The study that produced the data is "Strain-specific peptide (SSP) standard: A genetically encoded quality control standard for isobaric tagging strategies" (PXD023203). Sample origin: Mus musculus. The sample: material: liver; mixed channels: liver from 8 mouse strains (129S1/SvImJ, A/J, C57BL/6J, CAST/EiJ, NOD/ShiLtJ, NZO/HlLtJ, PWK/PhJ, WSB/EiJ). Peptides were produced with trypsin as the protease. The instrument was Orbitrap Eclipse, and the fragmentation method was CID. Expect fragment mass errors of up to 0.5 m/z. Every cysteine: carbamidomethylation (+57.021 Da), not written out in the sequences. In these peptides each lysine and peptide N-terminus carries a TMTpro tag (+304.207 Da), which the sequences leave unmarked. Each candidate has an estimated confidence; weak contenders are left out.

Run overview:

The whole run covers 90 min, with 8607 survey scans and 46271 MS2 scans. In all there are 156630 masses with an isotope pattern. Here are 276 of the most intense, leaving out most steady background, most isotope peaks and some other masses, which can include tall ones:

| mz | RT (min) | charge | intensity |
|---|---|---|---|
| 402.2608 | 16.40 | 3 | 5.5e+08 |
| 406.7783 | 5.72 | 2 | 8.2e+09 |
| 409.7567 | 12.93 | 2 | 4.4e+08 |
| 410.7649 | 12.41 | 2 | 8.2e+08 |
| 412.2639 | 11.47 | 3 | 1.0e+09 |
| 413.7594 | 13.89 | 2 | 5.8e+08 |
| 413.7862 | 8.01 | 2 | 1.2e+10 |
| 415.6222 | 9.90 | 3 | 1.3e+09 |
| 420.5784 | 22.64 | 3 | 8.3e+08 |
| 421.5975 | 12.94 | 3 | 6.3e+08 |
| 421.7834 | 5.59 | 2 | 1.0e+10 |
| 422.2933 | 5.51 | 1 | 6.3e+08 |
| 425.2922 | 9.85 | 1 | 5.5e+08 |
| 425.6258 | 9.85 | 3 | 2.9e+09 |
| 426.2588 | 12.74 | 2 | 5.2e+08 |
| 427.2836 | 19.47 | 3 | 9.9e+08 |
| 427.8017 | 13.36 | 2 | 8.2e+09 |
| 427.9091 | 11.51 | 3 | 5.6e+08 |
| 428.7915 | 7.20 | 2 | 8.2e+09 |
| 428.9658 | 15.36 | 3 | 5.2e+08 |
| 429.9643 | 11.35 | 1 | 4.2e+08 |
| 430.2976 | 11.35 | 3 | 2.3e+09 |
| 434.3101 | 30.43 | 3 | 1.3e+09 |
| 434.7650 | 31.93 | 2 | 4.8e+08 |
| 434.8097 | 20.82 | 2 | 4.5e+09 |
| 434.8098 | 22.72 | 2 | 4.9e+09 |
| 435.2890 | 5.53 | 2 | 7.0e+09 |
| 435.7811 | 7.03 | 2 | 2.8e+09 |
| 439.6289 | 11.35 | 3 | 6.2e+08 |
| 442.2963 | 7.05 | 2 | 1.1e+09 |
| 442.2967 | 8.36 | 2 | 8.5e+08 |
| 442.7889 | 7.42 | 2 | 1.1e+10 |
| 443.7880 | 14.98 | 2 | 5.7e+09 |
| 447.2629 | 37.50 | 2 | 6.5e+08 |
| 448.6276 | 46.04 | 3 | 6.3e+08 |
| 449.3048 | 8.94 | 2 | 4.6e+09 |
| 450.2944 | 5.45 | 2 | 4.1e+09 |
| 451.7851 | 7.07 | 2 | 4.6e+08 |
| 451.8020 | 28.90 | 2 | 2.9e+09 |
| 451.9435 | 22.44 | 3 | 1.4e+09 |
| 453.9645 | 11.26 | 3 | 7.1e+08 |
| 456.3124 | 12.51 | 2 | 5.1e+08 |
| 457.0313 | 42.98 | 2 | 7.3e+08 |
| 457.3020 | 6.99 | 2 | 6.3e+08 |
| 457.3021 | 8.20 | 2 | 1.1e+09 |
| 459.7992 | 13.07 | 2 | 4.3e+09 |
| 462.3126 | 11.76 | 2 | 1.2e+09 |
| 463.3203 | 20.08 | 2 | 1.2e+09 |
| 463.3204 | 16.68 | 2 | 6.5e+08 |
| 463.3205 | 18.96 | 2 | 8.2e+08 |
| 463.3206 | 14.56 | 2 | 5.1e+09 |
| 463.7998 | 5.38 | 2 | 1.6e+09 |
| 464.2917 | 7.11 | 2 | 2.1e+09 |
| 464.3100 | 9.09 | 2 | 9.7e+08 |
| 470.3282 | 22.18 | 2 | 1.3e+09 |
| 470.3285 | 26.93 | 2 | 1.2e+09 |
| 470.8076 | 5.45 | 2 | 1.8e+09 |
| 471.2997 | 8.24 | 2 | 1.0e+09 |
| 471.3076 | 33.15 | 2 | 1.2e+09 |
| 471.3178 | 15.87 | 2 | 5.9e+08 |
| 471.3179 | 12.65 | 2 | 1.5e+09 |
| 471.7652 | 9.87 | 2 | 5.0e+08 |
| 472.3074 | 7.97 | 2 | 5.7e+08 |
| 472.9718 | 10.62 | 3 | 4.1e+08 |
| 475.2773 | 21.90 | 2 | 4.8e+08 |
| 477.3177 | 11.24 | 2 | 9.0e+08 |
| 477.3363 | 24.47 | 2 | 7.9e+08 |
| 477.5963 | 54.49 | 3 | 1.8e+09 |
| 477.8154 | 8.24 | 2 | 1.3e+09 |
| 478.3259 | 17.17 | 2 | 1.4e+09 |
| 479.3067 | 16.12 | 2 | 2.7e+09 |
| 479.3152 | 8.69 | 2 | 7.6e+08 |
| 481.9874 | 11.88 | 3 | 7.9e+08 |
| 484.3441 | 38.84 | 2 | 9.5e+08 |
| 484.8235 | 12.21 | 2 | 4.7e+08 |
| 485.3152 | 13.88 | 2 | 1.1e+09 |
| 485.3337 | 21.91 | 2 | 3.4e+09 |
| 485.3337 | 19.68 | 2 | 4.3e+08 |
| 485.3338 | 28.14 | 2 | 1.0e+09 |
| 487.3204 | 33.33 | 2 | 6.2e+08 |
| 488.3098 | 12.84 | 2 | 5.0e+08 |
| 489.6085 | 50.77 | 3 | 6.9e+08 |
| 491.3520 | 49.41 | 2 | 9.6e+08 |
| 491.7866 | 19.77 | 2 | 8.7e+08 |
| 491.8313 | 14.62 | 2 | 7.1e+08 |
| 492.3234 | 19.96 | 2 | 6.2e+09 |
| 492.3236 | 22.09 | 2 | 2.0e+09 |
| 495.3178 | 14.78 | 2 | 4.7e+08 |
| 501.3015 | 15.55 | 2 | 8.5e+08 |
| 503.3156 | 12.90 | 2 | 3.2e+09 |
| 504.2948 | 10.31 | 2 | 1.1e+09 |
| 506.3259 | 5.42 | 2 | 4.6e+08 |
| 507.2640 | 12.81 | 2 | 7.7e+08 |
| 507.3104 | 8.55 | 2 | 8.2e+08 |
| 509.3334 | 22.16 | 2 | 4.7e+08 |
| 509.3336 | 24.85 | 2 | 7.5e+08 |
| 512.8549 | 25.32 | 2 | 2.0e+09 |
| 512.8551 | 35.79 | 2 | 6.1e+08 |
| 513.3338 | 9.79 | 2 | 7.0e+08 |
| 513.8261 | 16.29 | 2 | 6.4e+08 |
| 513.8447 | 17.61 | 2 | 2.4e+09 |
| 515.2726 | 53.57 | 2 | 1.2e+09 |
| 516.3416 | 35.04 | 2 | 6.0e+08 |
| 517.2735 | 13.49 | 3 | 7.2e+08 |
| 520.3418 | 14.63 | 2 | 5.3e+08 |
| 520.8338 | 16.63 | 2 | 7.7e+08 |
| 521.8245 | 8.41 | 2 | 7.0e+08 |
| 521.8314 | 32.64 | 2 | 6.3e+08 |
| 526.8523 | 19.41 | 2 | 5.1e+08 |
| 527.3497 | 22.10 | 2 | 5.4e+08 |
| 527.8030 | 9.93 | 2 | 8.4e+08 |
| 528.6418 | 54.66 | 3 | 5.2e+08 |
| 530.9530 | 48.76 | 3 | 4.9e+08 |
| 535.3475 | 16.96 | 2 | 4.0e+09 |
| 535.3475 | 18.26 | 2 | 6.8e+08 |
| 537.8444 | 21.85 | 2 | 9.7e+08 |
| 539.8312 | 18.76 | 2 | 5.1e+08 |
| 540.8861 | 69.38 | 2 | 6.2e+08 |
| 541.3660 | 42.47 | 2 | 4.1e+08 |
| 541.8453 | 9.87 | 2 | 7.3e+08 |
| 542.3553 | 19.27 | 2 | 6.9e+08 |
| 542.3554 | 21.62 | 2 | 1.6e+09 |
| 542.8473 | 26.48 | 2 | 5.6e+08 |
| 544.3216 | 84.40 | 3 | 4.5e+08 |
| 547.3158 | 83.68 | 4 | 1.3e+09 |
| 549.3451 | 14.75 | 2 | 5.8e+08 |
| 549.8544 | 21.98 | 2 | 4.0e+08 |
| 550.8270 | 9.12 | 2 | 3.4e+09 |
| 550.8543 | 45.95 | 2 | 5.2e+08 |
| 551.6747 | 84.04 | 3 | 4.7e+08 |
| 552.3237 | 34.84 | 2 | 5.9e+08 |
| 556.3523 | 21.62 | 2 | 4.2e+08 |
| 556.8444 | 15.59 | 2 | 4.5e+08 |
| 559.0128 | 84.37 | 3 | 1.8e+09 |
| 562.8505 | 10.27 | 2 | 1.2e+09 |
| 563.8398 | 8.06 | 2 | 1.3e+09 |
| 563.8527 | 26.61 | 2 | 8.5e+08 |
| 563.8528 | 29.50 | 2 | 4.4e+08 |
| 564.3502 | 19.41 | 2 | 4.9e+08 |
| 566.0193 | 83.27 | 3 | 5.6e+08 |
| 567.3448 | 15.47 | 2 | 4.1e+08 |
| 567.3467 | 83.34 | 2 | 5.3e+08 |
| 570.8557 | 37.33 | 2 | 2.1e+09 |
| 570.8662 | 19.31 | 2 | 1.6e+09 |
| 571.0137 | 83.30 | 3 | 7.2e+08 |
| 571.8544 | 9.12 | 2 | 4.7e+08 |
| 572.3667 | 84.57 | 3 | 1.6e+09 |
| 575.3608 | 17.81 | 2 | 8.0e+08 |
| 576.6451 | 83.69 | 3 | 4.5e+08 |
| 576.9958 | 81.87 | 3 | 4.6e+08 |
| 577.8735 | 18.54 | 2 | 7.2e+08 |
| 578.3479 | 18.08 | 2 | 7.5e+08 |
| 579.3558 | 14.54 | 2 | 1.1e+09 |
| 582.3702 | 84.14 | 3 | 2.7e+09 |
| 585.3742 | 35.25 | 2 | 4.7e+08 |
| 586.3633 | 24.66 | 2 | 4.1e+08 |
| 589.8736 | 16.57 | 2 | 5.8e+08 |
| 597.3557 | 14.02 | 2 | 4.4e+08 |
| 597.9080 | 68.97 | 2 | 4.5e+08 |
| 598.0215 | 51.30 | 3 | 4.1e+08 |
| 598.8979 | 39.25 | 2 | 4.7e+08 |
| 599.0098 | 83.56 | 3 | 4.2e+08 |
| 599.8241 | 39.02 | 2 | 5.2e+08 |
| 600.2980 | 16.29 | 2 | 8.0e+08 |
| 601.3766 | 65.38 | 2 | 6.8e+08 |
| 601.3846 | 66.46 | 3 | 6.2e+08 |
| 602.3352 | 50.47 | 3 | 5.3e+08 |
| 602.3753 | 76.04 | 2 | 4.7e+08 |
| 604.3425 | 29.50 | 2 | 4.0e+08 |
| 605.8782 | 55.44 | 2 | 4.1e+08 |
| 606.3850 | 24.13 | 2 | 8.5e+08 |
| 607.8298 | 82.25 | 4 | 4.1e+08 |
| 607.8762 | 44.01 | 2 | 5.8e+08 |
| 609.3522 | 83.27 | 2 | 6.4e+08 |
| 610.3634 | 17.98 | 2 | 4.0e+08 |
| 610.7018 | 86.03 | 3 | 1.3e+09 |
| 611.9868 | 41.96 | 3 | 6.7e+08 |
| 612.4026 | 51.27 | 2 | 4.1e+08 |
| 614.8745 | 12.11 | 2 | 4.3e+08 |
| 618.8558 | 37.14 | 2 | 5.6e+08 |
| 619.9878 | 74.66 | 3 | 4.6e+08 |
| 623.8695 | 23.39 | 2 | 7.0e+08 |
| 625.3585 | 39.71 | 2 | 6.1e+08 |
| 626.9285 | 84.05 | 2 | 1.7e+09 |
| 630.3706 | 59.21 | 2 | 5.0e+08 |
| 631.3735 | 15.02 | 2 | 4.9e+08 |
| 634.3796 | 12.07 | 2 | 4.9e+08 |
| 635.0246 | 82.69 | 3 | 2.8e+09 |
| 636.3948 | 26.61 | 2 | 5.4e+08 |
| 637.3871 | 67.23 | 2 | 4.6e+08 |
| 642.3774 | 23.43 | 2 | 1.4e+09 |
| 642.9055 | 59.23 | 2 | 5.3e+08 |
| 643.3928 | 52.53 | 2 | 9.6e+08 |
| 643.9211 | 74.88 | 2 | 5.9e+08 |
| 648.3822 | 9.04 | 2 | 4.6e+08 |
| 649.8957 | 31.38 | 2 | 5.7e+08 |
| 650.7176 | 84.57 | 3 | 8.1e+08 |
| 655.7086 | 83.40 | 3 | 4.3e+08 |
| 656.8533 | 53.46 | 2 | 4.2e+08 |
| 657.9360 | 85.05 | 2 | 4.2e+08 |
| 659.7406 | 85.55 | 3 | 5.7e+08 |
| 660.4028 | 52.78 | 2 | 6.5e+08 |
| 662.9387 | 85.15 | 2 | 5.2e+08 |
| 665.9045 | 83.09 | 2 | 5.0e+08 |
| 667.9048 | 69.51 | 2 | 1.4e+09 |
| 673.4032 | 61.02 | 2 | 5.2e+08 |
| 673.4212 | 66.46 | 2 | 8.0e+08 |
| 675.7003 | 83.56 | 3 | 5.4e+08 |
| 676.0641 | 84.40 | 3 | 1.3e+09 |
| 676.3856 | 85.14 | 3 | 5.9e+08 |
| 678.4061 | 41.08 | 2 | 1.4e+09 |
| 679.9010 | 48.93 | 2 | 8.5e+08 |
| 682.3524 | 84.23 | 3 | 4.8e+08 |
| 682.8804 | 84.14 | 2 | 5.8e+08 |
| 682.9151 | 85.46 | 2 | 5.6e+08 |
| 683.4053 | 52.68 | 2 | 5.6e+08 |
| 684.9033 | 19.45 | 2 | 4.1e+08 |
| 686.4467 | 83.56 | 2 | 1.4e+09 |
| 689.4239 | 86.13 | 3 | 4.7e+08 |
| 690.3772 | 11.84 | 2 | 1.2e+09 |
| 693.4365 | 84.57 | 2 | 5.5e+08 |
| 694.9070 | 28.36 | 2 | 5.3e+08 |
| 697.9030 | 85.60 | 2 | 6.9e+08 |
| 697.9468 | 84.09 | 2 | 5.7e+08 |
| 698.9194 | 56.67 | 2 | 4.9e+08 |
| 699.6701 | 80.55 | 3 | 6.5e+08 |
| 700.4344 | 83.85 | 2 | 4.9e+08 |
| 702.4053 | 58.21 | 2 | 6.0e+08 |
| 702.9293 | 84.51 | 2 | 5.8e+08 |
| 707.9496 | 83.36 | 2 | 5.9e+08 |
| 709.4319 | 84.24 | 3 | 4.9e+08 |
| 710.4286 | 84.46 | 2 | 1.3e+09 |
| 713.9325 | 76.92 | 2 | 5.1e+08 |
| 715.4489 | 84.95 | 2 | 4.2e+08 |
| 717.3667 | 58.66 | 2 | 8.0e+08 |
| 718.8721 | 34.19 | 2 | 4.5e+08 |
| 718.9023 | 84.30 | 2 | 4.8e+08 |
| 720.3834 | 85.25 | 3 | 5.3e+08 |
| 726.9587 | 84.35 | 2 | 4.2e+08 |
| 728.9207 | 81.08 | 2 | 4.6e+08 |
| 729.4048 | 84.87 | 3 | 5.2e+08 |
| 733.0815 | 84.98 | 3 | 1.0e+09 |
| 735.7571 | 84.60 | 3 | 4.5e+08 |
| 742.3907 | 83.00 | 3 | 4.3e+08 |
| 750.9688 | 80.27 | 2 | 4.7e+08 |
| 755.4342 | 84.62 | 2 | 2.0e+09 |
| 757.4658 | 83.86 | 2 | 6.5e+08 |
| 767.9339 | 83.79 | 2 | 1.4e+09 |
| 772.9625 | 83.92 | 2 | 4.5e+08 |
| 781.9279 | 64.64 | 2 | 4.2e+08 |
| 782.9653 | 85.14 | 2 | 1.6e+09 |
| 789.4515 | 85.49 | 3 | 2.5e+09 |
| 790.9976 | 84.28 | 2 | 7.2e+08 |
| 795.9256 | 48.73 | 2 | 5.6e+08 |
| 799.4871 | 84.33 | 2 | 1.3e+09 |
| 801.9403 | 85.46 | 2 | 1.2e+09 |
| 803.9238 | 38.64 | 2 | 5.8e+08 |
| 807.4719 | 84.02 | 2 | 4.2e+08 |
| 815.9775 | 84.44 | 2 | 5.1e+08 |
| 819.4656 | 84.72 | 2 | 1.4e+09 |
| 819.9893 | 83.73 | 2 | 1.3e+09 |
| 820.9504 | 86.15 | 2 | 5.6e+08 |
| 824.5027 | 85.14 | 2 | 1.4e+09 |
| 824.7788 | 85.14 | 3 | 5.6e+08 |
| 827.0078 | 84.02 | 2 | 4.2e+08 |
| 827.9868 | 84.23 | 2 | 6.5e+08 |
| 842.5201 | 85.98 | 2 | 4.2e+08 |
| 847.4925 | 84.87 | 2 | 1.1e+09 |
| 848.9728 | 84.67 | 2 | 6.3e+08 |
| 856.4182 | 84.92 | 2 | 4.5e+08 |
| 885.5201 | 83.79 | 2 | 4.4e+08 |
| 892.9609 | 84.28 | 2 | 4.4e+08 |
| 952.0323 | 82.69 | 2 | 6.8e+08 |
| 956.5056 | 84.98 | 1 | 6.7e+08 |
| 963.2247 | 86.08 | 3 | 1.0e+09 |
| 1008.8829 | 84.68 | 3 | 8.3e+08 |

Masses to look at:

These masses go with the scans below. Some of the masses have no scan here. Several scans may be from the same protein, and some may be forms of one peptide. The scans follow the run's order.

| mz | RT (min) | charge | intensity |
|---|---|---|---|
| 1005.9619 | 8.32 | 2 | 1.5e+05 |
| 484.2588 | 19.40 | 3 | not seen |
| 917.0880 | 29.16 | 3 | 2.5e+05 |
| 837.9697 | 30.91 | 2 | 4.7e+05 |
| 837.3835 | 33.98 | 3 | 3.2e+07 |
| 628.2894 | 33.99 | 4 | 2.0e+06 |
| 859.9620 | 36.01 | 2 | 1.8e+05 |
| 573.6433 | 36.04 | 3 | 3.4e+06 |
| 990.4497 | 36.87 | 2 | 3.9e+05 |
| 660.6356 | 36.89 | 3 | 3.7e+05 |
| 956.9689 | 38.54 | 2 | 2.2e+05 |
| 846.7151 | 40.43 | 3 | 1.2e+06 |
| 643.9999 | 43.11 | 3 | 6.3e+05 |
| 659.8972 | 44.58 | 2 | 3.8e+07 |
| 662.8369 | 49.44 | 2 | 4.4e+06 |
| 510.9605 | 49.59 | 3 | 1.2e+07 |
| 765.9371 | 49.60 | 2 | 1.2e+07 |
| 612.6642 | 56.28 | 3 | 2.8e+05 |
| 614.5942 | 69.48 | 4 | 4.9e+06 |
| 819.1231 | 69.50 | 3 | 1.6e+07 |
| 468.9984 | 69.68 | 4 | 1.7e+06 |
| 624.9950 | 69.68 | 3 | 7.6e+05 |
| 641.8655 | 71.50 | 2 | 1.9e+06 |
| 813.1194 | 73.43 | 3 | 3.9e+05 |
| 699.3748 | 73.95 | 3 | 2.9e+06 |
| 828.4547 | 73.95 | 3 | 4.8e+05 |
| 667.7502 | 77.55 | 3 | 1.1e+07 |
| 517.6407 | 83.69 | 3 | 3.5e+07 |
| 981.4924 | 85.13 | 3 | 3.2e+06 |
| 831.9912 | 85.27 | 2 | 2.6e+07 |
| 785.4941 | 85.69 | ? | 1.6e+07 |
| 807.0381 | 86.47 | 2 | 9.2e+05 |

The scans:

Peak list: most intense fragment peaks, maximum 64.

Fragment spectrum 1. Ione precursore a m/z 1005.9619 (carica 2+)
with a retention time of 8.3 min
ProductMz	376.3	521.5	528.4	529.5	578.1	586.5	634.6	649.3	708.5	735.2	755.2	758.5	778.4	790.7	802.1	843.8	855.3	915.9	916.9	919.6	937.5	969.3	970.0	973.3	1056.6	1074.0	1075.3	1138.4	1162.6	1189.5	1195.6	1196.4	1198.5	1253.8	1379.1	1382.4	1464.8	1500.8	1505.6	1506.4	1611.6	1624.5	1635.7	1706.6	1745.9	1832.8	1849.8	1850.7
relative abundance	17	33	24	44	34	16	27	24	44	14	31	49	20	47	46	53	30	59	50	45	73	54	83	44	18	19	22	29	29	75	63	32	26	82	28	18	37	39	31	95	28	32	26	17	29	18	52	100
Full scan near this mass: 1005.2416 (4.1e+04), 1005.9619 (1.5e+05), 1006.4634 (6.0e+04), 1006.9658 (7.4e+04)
Fragment assignments:
ion	m/z
y5+	529.5
y6+ +G	586.5
y8+ +AT	758.5
y13+	1189.5
y16+ +ETS	1506.4
y17+ +E	1635.7
b1+ +A	376.3
b3+ +EE	634.6
b4+ +T	735.2
b6+ +SD	937.5
b9+ +SGG	1138.4
b10+ +D	1253.8
b14+	1611.6
y12-H2O+	1056.6
b6-H2O+	919.6
b13-H2O+	1464.8
Peptide candidates:
- AEETSDSGGDATGEPGAR (confidence 99%)

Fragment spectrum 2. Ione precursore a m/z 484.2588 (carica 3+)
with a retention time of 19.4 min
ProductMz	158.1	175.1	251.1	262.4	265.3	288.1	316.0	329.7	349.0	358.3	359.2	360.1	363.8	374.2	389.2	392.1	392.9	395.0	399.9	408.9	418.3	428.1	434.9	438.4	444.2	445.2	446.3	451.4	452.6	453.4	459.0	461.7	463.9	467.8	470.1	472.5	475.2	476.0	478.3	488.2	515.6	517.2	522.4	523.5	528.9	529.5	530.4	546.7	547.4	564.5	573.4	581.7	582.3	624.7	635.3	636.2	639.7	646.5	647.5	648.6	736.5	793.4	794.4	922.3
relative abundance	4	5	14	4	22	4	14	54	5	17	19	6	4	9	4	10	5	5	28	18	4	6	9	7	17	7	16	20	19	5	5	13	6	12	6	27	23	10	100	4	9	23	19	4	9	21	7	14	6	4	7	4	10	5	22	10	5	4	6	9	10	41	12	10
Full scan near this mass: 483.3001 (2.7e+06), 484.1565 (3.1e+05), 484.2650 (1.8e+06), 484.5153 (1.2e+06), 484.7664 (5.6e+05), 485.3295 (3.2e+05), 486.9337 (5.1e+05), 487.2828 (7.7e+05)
Fragment assignments:
ion	m/z
y1+ +R	175.1
y2+ +I	288.1
y3+ +A	359.2
y4+ +E	488.2
y5+ +F	635.3
y6+ +T	736.5
y7+ +G	793.4
y8+ +E	922.3
y8++	461.7
b1+ +S	392.1
b2++ +H	265.3
b3++ +E	329.7
b4++ +G	358.3
b5++ +T	408.9
b7++ +FE	546.7
b8++ +A	582.3
y1-NH3+	158.1
b5-H2O++	399.9
precursor-H2O+++	478.3
y3+ M+1	360.1
y5+ M+1	636.2
y7+ M+1	794.4
Peptide candidates:
- SHEGTFEAIR (confidence 99%)

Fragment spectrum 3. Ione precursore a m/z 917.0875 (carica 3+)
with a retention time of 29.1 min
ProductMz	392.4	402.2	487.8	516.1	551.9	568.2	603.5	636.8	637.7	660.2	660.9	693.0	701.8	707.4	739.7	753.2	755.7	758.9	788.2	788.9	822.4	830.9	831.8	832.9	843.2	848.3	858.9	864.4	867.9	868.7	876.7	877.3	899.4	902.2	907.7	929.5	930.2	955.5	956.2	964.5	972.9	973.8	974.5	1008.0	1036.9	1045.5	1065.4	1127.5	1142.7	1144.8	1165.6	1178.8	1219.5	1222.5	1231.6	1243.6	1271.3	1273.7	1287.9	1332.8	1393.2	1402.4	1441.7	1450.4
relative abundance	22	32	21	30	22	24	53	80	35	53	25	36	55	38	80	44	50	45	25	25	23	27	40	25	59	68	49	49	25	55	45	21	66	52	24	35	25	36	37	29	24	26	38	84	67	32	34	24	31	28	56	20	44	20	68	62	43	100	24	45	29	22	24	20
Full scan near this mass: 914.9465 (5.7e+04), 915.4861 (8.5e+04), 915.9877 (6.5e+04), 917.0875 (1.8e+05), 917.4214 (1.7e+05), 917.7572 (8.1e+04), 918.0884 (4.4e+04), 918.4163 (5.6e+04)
Fragment assignments:
ion	m/z
y3+ +LNR	402.2
y4+ +N	516.1
y5+ +S	603.5
y6+ +G	660.2
y7+ +Q	788.2
y9+ +GE	974.5
y9++	487.8
b6+	929.5
b8+ +SQ	1144.8
b9+ +E	1273.7
b12++ +EEE	830.9
b16++	1045.5
b8-NH3+	1127.5
Peptide candidates:
- NGPLNESQEEEEDGEQGSNLNR (confidence 99%)

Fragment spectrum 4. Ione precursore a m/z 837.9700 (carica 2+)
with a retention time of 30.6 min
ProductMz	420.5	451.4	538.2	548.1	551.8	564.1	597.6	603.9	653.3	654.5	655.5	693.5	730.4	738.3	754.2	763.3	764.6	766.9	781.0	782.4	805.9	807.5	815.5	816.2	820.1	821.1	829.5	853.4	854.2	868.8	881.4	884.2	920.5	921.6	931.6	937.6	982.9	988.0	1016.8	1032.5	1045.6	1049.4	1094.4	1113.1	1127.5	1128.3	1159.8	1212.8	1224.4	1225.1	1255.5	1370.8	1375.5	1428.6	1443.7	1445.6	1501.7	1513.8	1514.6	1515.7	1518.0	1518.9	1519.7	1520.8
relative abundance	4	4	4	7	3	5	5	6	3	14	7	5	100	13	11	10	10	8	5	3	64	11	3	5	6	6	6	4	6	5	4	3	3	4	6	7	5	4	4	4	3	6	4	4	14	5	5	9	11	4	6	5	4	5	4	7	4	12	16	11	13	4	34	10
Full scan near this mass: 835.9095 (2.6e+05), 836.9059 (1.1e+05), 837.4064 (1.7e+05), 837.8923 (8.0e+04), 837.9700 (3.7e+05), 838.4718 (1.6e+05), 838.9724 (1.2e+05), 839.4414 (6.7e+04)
Fragment assignments:
ion	m/z
y1+ +K	451.4
y3+ +EL	693.5
y4+ +N	807.5
y5+ +N	921.6
y6+ +Q	1049.4
y7+ +Y	1212.8
b4+	754.2
b8+	1224.4
y6-NH3+	1032.5
b7-NH3+	1094.4
Peptide candidates:
- GTYQNNELK (confidence 90%)

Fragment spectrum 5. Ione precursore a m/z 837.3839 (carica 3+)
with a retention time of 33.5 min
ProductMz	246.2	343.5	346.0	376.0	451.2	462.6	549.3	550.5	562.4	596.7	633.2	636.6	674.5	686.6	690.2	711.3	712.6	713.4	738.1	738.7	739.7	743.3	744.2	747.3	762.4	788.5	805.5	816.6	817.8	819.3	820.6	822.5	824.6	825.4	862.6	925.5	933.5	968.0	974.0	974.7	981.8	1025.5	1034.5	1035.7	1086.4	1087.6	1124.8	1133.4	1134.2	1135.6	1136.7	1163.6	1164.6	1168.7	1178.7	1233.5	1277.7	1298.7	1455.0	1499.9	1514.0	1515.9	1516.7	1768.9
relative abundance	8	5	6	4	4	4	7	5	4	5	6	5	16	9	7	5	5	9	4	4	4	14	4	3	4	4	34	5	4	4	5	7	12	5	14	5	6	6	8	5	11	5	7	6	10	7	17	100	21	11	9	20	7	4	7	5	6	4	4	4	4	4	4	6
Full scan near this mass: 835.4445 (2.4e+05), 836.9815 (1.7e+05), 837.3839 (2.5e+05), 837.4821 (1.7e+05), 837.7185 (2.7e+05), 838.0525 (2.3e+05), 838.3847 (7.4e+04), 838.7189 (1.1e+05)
Fragment assignments:
ion	m/z
y2+ +AR	246.2
y5+ +STD	549.3
y7+ +GH	743.3
y10+ +EDV	1086.4
y11+ +F	1233.5
y12++ +N	674.5
b2+ +EQ	562.4
b5+ +AGG	747.3
b6+ +D	862.6
b7+ +A	933.5
b8+ +T	1034.5
b9+ +E	1163.6
b10+ +N	1277.7
b16++	981.8
b19++ +STD	1133.4
b20++ +A	1168.7
b19-NH3++	1124.8
a9+	1135.6
y15++ or y8-H2O+	824.6
y7+ M+1	744.2
y10+ M+1	1087.6
b9+ M+1	1164.6
Peptide candidates:
- EQAGGDATENFEDVGHSTDAR (confidence 99%)

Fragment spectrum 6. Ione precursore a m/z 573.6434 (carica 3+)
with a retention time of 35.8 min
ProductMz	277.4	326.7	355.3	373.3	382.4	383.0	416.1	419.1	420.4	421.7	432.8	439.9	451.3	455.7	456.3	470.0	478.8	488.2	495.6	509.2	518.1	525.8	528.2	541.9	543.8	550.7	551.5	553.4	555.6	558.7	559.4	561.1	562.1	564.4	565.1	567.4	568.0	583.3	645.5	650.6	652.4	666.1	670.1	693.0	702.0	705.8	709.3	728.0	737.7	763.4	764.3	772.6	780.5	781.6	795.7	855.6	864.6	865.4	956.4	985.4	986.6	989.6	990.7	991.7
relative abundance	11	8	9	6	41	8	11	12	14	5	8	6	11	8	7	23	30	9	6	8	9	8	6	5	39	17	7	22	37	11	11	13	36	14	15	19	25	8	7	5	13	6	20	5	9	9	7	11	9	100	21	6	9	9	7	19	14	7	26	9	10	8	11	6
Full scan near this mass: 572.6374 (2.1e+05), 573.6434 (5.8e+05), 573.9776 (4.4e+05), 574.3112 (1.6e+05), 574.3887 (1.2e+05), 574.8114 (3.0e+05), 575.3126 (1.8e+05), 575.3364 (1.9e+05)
Fragment assignments:
ion	m/z
y5+	553.4
y5++	277.4
y7+ +PL	763.4
y7++	382.4
y8+ +T	864.6
y8++	432.8
y12++	650.6
b1+ +D	420.4
b2+ +Y	583.3
b5+ +SGQ	855.6
b6+ +T	956.4
b6++	478.8
b10++	702.0
b11++ +A	737.7
b4-H2O+	709.3
b6-H2O++	470.0
b10-H2O++	693.0
b9++ or b3-H2O+	652.4
precursor-H2O+++	568.0
y7+ M+1	764.3
Peptide candidates:
- DYSGQTPLHVAAR (confidence 99%)

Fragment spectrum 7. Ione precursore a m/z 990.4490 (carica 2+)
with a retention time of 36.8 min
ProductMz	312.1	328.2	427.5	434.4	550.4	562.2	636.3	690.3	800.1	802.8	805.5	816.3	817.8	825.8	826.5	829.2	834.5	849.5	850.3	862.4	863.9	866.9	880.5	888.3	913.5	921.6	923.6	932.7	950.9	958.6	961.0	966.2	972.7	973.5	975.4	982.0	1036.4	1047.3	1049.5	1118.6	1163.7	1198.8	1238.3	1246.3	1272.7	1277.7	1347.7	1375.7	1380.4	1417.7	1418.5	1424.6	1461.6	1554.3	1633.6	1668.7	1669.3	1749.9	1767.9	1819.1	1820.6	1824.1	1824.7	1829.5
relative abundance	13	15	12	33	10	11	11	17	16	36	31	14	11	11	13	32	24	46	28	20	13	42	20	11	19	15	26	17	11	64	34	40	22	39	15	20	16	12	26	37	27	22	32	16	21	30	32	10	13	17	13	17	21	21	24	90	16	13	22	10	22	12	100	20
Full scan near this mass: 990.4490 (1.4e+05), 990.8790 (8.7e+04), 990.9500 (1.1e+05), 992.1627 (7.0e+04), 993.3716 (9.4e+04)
Relative to scan 5, this peptide measures about 530.25 Da lighter. The peaks in common include scan 5's b2+, b6+, b9+ and b10+.
Fragment assignments:
ion	m/z
y3+ +VGH	312.1
y4+ +D	427.5
y9+	1047.3
y10+ +A	1118.6
y13+ +GGD	1347.7
b1+ +E	434.4
b2+ +Q	562.2
b4+ +AG	690.3
b6+ +GD	862.4
b9+ +ATE	1163.7
b10+ +N	1277.7
b11+ +F	1424.6
b13+ +ED	1668.7
b14+ +V	1767.9
b15+ +G	1824.7
y12-H2O+	1272.7
b14-H2O+	1749.9
a6+	834.5
Peptide candidates:
- EQAGGDATENFEDVGH (confidence 99%)

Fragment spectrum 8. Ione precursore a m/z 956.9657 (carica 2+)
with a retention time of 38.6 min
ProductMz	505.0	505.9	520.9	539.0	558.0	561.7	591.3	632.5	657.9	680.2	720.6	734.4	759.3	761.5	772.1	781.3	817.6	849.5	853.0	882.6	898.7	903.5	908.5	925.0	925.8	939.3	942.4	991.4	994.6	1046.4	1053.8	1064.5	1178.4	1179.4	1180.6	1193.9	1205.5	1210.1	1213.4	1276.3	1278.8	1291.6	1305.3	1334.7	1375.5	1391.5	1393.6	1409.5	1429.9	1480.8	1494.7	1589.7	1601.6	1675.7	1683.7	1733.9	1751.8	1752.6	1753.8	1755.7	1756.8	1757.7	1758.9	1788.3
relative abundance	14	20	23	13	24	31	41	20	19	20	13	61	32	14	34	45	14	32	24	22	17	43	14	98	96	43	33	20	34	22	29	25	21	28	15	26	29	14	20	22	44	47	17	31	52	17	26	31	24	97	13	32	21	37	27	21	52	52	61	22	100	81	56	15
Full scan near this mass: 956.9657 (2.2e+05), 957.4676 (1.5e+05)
Fragment assignments:
ion	m/z
y6+	734.4
y12+	1409.5
y13+ +A	1480.8
b3+ +QAS	591.3
b4+ +E	720.6
b8+	1179.4
b9+ +V	1278.8
y7+ or b5+	849.5
y9+ or b7+	1064.5
Peptide candidates:
- QASEENTDVETVMR (confidence 99%)

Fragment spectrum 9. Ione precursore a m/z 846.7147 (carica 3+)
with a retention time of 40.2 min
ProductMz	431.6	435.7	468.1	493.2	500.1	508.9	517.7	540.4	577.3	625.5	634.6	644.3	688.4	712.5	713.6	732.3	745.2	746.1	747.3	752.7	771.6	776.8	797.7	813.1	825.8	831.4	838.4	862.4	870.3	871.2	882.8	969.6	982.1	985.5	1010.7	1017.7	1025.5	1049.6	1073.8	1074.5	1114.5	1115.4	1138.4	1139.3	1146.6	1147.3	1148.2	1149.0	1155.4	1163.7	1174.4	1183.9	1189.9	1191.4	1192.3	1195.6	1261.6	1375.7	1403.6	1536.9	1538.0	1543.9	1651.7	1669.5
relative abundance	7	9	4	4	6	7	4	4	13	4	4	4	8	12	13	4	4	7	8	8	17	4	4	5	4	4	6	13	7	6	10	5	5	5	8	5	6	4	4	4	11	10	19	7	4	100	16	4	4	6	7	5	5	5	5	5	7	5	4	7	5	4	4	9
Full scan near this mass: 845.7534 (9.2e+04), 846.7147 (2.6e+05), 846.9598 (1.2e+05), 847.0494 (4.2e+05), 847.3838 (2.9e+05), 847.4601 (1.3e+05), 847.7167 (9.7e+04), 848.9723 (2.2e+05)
Fragment assignments:
ion	m/z
y5+	577.3
y8+ +VGH	870.3
y8++	435.7
y9+ +D	985.5
y9++	493.2
y10+ +E	1114.5
y11+ +F	1261.6
y12+ +N	1375.7
y12++	688.4
y13++ +E	752.7
b5+	747.3
b6+ +D	862.4
b9+ +ATE	1163.7
b19++	1147.3
b9-NH3+	1146.6
b13-NH3+	1651.7
b19-H2O++ or b19-NH3++	1138.4
Peptide candidates:
- EQAGGDATENFEDVGHS[Formyl]TDAR (confidence 50%)
- EQAGGDATENFEDVGHST[Formyl]DAR (confidence 40%)

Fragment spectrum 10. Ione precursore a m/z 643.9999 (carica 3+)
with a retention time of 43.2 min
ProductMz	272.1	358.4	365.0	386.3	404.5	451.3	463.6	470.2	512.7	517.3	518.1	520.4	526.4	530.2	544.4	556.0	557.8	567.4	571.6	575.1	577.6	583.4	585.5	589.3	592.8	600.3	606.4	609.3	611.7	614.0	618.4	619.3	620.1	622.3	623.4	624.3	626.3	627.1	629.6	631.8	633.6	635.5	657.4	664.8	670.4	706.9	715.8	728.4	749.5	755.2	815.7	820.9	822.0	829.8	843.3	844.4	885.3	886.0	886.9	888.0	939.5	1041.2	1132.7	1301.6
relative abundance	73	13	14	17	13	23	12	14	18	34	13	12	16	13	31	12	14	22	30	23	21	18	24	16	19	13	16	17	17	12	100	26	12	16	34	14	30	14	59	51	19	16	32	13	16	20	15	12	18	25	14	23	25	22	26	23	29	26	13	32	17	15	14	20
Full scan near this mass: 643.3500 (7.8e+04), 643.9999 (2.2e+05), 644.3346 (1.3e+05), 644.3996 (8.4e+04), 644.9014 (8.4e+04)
Fragment assignments:
ion	m/z
y2+ +PR	272.1
y3+ +N	386.3
y6+ +VQD	728.4
y7+ +D	843.3
b2+ +VL	517.3
b3+ +T	618.4
b7++	544.4
b9+ +DV	1301.6
b8-H2O++	592.8
b12-H2O++	820.9
b3+ M+1	619.3
Peptide candidates:
- VLTPEDQDVQDNPR (confidence 99%)

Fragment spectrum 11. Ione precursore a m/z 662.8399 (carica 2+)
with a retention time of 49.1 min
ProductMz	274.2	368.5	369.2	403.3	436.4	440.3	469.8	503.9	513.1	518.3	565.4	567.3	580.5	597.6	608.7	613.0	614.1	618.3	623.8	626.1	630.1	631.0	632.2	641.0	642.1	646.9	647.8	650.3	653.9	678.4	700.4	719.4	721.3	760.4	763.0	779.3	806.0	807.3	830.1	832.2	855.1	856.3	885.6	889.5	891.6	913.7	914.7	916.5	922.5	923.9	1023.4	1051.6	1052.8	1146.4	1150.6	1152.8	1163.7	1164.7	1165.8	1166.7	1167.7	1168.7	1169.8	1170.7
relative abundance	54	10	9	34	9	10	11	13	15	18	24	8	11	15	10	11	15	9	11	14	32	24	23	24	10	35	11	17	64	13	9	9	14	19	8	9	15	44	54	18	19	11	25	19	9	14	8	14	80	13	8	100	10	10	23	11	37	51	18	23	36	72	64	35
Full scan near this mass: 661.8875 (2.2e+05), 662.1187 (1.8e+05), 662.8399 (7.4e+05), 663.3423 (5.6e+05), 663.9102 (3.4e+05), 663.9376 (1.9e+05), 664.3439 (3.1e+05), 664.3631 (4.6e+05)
Fragment assignments:
ion	m/z
y2+ +VR	274.2
y3+ +E	403.3
y4+ +D	518.3
y6+ +LE	760.4
y7+ +E	889.5
b1+ +M	436.4
b2+ +E	565.4
b3+ +L	678.4
b4+ +E	807.3
b5+ +D	922.5
b6+ +E	1051.6
b7+ +V	1150.6
a3+	650.3
precursor-H2O++	653.9
b6+ M+1	1052.8
Peptide candidates:
- MELEDEVR (confidence 99%)

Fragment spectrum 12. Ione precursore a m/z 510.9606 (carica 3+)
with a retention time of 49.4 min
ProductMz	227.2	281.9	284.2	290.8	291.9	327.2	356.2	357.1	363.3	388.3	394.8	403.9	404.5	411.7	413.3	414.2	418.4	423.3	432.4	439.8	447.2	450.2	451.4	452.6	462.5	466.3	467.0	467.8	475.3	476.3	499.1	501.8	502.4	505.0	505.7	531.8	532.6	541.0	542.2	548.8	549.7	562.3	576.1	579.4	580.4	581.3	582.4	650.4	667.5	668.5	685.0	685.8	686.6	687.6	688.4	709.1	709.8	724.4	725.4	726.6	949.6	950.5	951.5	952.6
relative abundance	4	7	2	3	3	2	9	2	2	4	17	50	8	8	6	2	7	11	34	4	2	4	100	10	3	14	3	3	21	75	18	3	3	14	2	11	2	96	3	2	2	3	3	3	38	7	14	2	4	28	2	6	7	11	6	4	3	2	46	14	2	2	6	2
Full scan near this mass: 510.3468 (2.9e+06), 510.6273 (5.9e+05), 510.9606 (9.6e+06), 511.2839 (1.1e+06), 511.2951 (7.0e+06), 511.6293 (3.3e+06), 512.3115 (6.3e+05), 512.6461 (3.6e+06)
Fragment assignments:
ion	m/z
y1+ +K	451.4
y2+ +E	580.4
y4++ +PE	403.9
y5++ +G	432.4
b1+ +L	418.4
b3+ +SY	668.5
b4+ +G	725.4
b4++	363.3
b5++ +P	411.7
b6+ +E	951.5
b6++	476.3
b7++ +E	541.0
y4-H2O++	394.8
y5-H2O++	423.3
b3-H2O+	650.4
b7-H2O++	531.8
y1+ M+1	452.6
y2+ M+1	581.3
b4+ M+1	726.6
b6+ M+1	952.6
Peptide candidates:
- LSYGPEEK (confidence 99%)

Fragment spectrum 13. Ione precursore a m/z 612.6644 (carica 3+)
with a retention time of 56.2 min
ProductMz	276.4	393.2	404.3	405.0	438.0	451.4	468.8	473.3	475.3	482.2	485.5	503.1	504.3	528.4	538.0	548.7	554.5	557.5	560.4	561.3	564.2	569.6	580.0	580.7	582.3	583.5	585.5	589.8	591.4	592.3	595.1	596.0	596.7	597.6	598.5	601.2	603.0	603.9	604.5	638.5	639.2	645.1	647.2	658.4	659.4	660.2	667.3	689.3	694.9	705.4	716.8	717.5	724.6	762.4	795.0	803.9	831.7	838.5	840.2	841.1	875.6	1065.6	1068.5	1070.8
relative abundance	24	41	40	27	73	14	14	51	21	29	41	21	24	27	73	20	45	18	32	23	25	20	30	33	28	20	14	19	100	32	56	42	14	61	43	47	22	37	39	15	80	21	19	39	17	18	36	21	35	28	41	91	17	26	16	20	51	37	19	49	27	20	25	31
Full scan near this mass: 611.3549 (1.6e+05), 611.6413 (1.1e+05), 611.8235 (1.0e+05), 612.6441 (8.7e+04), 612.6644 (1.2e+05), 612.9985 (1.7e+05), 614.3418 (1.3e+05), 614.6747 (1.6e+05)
Fragment assignments:
ion	m/z
y2+ +TR	276.4
y3+ +Q	404.3
y4+ +V	503.1
y5+ +G	560.4
y6+ +S	647.2
y7+ +D	762.4
y9++ +AE	482.2
b7++	473.3
b8++ +E	538.0
b10++ +DS	639.2
b11++ +G	667.3
b12++ +V	716.8
b14++ +QT	831.7
b11-H2O++	658.4
Peptide candidates:
- NALTVAAEDSGVQTR (confidence 99%)

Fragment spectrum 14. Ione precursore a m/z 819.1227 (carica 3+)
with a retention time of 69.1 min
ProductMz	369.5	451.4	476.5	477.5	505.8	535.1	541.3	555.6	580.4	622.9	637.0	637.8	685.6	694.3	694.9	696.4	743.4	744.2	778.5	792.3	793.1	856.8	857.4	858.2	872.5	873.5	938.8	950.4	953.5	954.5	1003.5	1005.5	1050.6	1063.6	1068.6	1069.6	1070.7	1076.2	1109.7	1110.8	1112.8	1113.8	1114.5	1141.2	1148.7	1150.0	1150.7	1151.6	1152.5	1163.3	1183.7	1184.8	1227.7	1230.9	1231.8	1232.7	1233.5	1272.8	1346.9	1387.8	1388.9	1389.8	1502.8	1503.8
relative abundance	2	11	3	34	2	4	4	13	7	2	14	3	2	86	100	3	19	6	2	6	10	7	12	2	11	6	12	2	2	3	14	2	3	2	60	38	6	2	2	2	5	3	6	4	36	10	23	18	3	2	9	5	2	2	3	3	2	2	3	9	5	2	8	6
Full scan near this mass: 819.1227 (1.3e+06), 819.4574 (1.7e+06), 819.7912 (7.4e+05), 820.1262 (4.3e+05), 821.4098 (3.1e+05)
Fragment assignments:
ion	m/z
y1+ +K	451.4
y2+ +E	580.4
y3+ +Y	743.4
y4+ +E	872.5
y6+ +PV	1068.6
y6++	535.1
y7+ +D	1183.7
y8+ +Y	1346.9
y10+ +GV	1502.8
b3++ +KTD	477.5
b5+ +GV	1109.7
b5++	555.6
b6+ +Y	1272.8
b6++	637.0
b7+ +D	1387.8
b7++	694.3
b10++ +PVE	857.4
b11++ +Y	938.8
b12++ +E	1003.5
y5-NH3+	954.5
y6-H2O+	1050.6
b7-H2O++	685.6
y3+ M+1	744.2
y4+ M+1	873.5
y6+ M+1	1069.6
b5+ M+1	1110.8
y7+ M+1	1184.8
b7+ M+1	1388.9
y10+ M+1	1503.8
Peptide candidates:
- KTDGVYDPVEYEK (confidence 99%)

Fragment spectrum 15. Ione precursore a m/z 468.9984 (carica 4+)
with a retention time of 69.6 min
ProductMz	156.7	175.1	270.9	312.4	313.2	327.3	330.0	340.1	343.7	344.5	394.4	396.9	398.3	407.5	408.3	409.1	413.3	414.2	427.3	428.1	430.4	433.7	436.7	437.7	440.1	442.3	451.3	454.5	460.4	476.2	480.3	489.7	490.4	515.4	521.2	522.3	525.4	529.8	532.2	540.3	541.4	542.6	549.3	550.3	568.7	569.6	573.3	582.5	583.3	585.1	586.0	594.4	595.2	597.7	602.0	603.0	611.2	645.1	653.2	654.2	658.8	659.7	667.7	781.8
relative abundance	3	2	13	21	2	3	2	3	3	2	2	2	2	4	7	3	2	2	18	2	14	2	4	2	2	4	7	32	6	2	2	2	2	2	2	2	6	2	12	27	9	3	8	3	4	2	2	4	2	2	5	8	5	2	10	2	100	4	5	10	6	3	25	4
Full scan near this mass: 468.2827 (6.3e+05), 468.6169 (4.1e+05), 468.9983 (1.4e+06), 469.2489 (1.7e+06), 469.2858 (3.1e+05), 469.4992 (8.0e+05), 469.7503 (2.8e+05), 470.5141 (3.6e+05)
Fragment assignments:
ion	m/z
y1+ +R	175.1
y2+ +H	312.4
y3+ +D	427.3
y4+ +L	540.3
y4++	270.9
y9++	529.8
y10++ +E	594.4
b2+ +ML	549.3
b6++	525.4
b8++ +NG	611.2
b9++ +L	667.7
y4-H2O+	522.3
b8-H2O++	602.0
y3+ M+1	428.1
y4+ M+1	541.4
b2+ M+1	550.3
Peptide candidates:
- MLHEYANGLLDHR (confidence 99%)

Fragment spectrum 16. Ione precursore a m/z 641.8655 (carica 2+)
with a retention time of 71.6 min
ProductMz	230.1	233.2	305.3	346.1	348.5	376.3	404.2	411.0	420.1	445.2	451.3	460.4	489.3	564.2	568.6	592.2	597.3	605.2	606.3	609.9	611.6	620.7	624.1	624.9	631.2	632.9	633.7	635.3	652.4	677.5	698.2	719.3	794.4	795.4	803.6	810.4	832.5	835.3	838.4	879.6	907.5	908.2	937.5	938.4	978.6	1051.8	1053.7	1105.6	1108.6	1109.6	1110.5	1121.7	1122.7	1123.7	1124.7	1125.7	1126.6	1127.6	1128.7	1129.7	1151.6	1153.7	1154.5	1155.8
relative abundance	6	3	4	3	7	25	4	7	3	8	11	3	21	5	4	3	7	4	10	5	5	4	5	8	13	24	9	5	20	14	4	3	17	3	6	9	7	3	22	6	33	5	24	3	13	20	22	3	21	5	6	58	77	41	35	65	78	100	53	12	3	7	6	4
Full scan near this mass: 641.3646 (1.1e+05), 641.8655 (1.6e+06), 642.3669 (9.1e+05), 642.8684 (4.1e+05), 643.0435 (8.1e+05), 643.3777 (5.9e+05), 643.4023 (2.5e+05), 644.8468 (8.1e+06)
Fragment assignments:
ion	m/z
y3+ +NGR	346.1
y4+ +V	445.2
y5+ +W	631.2
y6+ +Y	794.4
y7+ +L	907.5
b1+ +A	376.3
b2+ +L	489.3
b3+ +Y	652.4
b4+ +W	838.4
b5+ +V	937.5
b7+ +NG	1108.6
precursor-H2O++	632.9
y6+ M+1	795.4
b5+ M+1	938.4
b7+ M+1	1109.6
Peptide candidates:
- ALYWVNGR (confidence 99%)

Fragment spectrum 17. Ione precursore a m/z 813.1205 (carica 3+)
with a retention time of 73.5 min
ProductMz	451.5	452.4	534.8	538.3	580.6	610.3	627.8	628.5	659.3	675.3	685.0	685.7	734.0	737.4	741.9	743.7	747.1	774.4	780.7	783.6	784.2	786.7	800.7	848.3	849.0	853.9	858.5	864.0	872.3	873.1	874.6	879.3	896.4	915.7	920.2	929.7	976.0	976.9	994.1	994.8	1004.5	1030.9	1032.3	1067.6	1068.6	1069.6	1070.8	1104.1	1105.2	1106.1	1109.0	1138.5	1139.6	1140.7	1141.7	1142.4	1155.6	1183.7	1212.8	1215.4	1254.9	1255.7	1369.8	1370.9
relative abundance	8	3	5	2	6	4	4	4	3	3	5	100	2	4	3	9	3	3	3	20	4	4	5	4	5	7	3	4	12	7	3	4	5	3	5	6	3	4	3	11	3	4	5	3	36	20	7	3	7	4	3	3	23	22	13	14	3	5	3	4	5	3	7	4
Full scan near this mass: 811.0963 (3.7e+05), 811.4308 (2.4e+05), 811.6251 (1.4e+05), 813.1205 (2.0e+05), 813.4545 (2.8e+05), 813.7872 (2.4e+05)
Fragment assignments:
ion	m/z
y1+ +K	451.5
y2+ +E	580.6
y3+ +Y	743.7
y4+ +E	872.3
y6+ +PV	1068.6
y7+ +D	1183.7
b6+	1254.9
b7+ +D	1369.8
b7++	685.7
b9++ +PV	783.6
b10++ +E	848.3
b11++ +Y	929.7
b12++ +E	994.1
y1+ M+1	452.4
y4+ M+1	873.1
y6+ M+1	1069.6
b6+ M+1	1255.7
b7+ M+1	1370.9
Peptide candidates:
- KT[Dehydrated]DGVYDPVEYEK (confidence 45%)
- KTD[Dehydrated]GVYDPVEYEK (confidence 40%)

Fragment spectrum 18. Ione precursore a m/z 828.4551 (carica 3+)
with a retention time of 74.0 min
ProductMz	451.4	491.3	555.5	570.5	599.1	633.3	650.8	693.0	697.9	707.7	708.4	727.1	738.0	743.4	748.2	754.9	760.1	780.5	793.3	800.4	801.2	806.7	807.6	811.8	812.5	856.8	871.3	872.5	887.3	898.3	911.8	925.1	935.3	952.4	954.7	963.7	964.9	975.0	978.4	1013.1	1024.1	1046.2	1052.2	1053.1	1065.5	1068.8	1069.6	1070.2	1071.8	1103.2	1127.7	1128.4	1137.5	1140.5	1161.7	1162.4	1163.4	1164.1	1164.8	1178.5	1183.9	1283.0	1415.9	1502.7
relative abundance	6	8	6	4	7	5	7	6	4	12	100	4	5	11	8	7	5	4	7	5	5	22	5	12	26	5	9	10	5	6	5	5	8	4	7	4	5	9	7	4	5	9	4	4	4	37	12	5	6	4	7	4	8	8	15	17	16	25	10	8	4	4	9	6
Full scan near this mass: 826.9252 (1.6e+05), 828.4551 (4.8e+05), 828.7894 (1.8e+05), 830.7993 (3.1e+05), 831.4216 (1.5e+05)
Relative to scan 14, this peptide measures about 28.00 Da heavier. Recurring here: scan 14's y1+, y3+, y4+, y6+ and y10+. Moved by the same mass, divided by the ion's charge: scan 14's b3++ to 491.3, b5+ to 1137.5, b6++ to 650.8, b7+ to 1415.9, b7++ to 708.4.
Fragment assignments:
ion	m/z
y1+ +K	451.4
y3+ +YE	743.4
y4+ +E	872.5
y6+ +PV	1068.8
y10+	1502.7
b3++ +KT[Formyl]D	491.3
b5+ +GV	1137.5
b6++ +Y	650.8
b7+ +D	1415.9
b7++	708.4
b9++ +PV	806.7
b10++ +E	871.3
b3-H2O+	963.7
b8-H2O++	748.2
Peptide candidates:
- KT[Formyl]DGVYDPVEYEK (confidence 85%)

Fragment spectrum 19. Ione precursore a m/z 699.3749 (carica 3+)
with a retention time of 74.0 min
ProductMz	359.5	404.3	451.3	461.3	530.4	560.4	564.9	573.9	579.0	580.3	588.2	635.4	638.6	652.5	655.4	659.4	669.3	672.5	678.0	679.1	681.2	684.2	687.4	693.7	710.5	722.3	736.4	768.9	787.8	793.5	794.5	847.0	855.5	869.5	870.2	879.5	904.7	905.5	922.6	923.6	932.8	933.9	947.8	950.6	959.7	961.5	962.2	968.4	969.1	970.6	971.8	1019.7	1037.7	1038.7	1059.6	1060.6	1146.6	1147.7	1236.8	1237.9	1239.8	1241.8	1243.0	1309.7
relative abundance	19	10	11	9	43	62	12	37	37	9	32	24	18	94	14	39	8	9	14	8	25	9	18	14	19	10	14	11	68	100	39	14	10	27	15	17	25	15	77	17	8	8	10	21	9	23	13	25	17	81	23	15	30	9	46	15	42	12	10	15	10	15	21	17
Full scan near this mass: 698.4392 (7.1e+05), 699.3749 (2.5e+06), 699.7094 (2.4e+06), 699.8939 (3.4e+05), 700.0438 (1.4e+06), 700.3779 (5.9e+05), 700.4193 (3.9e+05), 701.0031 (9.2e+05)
Compared with scan 2, the neutral mass is about 645.35 Da heavier. Recurring here: scan 2's y5+, y6+, y7+ and y8+. Shifted by that mass, divided by the ion's charge: scan 2's b1+ to 1037.7 (b7+ here), b2++ to 588.2 (b8++ here), b3++ to 652.5 (b9++ here), b4++ to 681.2 (b10++ here), b7++ to 869.5 (b13++ here).
Fragment assignments:
ion	m/z
y5+	635.4
y6+ +T	736.4
y7+ +G	793.5
y8+ +E	922.6
y9+ +H	1059.6
y9++	530.4
y10+ +S	1146.6
y10++	573.9
y11+ +Y	1309.7
y11++	655.4
y13++ +VQ	768.9
y15++ +GV	847.0
b1+ +V	404.3
b2+ +G	461.3
b3+ +V	560.4
b4+ +V	659.4
b6+ +QY	950.6
b7+ +S	1037.7
b8++ +H	588.2
b9++ +E	652.5
b10++ +G	681.2
b13++ +TFE	869.5
b15++ +AI	961.5
b7-H2O+	1019.7
b8-H2O++	579.0
precursor-H2O+++	693.7
y7+ M+1	794.5
y8+ M+1	923.6
b7+ M+1	1038.7
y9+ M+1	1060.6
y10+ M+1	1147.7
Peptide candidates:
- VGVVQYSHEGTFEAIR (confidence 99%)

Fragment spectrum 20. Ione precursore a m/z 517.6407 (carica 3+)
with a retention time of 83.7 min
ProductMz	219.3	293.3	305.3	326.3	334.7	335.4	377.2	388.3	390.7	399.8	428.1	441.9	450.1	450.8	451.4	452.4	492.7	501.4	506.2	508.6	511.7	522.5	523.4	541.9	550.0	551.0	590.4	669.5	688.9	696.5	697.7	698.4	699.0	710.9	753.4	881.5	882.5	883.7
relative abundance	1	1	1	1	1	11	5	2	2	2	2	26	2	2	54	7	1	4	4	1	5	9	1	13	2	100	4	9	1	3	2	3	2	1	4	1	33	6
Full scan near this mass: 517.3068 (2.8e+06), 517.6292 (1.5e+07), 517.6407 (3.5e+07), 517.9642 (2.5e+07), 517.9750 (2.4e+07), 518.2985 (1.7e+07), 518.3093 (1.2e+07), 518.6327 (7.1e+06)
Fragment assignments:
ion	m/z
y1+ +K	451.4
y4++ +FTV	399.8
b3+ +VEY	696.5
b4+ +G	753.4
b4++	377.2
b5++ +F	450.8
b7++ +TV	551.0
b5-H2O+	882.5
b5-H2O++	441.9
b7-H2O++	541.9
precursor-H2O+++	511.7
y1+ M+1	452.4
b3+ M+1	697.7
b5-H2O+ M+1	883.7
Peptide candidates:
- VEYGFTVK (confidence 95%)

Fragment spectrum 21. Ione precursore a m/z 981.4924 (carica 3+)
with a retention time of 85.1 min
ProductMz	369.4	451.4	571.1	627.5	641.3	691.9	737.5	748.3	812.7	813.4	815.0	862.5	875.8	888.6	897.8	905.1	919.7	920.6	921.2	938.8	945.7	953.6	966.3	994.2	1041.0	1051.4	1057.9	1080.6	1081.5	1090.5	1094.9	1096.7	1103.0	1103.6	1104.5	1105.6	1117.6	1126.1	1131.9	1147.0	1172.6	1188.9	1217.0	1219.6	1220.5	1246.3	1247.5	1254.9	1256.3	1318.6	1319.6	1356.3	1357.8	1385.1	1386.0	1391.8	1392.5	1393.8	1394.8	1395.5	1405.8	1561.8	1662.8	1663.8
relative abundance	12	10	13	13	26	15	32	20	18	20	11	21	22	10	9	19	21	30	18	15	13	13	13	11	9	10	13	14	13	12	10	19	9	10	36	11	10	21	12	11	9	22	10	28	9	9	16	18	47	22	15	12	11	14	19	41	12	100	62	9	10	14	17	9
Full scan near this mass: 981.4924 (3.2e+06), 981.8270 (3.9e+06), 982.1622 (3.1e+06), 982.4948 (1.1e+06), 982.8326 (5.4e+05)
Fragment assignments:
ion	m/z
y8+	1104.5
y9+ +D	1219.6
y10+ +V	1318.6
y12+ +NE	1561.8
y13+ +T	1662.8
y14++ +L	888.6
y17++ +PWF	1103.6
b1+ +K	737.5
b1++	369.4
b5++	641.3
b8++ +TNE	813.4
b9++ +V	862.5
b17++	1385.1
y8+ M+1	1105.6
y9+ M+1	1220.5
y10+ M+1	1319.6
y13+ M+1	1663.8
Peptide candidates:
- KPWFLTNEVDECENYFSR (confidence 99%)

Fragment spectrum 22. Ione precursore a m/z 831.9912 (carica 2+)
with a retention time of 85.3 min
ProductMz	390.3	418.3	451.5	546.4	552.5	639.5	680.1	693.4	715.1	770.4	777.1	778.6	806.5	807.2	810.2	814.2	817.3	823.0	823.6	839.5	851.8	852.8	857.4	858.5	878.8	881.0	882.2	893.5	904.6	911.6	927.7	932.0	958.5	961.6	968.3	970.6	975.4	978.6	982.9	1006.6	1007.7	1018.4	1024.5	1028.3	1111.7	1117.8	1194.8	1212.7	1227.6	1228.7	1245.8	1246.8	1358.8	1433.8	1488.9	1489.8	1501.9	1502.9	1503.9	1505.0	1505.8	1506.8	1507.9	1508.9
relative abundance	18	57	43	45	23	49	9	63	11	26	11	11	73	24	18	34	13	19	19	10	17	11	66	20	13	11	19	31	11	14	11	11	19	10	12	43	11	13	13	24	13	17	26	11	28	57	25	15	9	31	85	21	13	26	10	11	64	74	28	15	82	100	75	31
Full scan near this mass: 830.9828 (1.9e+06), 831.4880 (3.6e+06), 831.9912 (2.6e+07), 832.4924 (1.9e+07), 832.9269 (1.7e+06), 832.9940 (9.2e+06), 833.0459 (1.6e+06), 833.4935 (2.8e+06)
Fragment assignments:
ion	m/z
y1+ +K	451.5
y2+ +T	552.5
y3+ +S	639.5
y4+ +M	770.4
y5+ +S	857.4
y6+ +L	970.6
y7+ +F	1117.8
y8+ +Q	1245.8
b1+ +I	418.3
b2+ +Q	546.4
b3+ +F	693.4
b4+ +L	806.5
b5+ +S	893.5
b6+ +M	1024.5
b7+ +S	1111.7
b8+ +T	1212.7
y5-H2O+	839.5
y8-H2O+	1227.6
b6-H2O+	1006.6
b8-H2O+	1194.8
a1+	390.3
precursor-H2O++	823.0
y5+ M+1	858.5
b6-H2O+ M+1	1007.7
y8+ M+1	1246.8
Peptide candidates:
- IQFLSMSTK (confidence 99%)

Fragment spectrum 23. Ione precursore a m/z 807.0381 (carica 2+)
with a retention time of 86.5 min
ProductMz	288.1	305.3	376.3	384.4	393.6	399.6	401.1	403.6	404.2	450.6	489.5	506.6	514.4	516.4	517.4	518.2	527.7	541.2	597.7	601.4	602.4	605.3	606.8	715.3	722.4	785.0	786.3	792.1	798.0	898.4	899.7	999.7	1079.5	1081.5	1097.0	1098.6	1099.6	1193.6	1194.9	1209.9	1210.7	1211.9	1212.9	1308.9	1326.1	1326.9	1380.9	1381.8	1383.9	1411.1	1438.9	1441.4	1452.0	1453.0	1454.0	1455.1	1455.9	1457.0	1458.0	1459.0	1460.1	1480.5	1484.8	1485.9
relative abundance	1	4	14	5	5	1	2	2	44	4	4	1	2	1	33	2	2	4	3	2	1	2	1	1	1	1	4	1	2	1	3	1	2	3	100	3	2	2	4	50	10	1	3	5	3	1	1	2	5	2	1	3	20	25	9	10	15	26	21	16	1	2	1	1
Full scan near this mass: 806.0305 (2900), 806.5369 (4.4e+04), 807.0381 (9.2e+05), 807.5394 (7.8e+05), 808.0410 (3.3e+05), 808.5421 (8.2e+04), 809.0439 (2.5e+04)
Fragment assignments:
ion	m/z
y3+ +LLR	401.1
y5+ +SL	601.4
y10+	1097.0
y11+ +I	1209.9
y11++	605.3
b1+ +V	404.2
b2+ +I	517.4
b6+	899.7
b9+ +LSL	1212.9
b10+ +L	1326.1
y3-NH3+	384.4
b9-H2O+	1194.9
b10-NH3+	1308.9
a1+	376.3
a2+	489.5
a11+	1411.1
precursor-H2O++	798.0
b2+ M+1	518.2
y11+ M+1	1210.7
Peptide candidates:
- VIPTALLSLLLR (confidence 99%)

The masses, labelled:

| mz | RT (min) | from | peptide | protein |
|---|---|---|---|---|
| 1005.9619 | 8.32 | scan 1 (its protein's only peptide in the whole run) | AEETSDSGGDATGEPGAR | Tmub2 (rests on one peptide) |
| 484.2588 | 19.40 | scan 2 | SHEGTFEAIR | Col6a2 |
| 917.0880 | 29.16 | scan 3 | NGPLNESQEEEEDGEQGSNLNR | Taok3 |
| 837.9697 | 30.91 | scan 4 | GTYQNNELK | Apob |
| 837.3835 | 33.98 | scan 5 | EQAGGDATENFEDVGHSTDAR | Cyb5a |
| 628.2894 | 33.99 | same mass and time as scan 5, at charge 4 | EQAGGDATENFEDVGHSTDAR | Cyb5a |
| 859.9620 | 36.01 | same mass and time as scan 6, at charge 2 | DYSGQTPLHVAAR | Aspg |
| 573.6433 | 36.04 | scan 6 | DYSGQTPLHVAAR | Aspg |
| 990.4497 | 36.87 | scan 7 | EQAGGDATENFEDVGH | Cyb5a |
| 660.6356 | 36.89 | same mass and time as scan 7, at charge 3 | EQAGGDATENFEDVGH | Cyb5a |
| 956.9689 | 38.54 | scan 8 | QASEENTDVETVMR | Svil |
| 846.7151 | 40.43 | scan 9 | EQAGGDATENFEDVGHS[Formyl]TDAR (site uncertain) | Cyb5a |
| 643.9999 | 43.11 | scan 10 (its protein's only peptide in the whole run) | VLTPEDQDVQDNPR | Mettl15 (rests on one peptide) |
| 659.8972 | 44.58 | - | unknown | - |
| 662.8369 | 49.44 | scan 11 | MELEDEVR | Apob |
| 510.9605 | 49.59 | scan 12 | LSYGPEEK | Aass |
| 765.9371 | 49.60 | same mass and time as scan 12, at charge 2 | LSYGPEEK | Aass |
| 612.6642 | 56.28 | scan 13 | NALTVAAEDSGVQTR | Svil |
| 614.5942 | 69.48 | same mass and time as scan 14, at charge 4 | KTDGVYDPVEYEK | Aass |
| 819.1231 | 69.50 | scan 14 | KTDGVYDPVEYEK | Aass |
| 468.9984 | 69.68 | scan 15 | MLHEYANGLLDHR | Apob |
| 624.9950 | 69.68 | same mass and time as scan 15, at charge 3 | MLHEYANGLLDHR | Apob |
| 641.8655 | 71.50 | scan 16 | ALYWVNGR | Apob |
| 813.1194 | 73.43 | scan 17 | KT[Dehydrated]DGVYDPVEYEK (site uncertain) | Aass |
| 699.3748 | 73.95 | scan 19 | VGVVQYSHEGTFEAIR | Col6a2 |
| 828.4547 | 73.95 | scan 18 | KT[Formyl]DGVYDPVEYEK | Aass |
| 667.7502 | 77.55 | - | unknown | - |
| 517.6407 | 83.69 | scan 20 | VEYGFTVK | C4b (or a close relative) |
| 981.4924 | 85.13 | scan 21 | KPWFLTNEVDECENYFSR | Nudt12 |
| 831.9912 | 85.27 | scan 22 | IQFLSMSTK | Aass |
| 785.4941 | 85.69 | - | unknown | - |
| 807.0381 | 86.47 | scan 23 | VIPTALLSLLLR | Gckr |

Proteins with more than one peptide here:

- Scans 2 and 19: 2 peptides of Collagen alpha-2(VI) chain (Col6a2, Q02788). These scans cover residues 675-690 of its 1034 residues.
- Scans 4, 11, 15 and 16: 4 peptides of Apolipoprotein B-100 (Apob, E9Q414). These scans cover residues 534-541, 718-725, 1203-1215 and 1829-1837 of its 4505 residues.
- Scans 5, 7 and 9: 2 peptides of Cytochrome b5 (Cyb5a, P56395). These scans cover residues 53-73 of its 134 residues.
- Scans 8 and 13: 2 peptides of Supervillin (Svil, Q8K4L3). These scans cover residues 911-925 and 995-1008 of its 2170 residues.
- Scans 12, 14, 17, 18 and 22: 3 peptides of Alpha-aminoadipic semialdehyde synthase, mitochondrial (Aass, Q99K67). These scans cover residues 274-286, 472-480 and 826-833 of its 926 residues.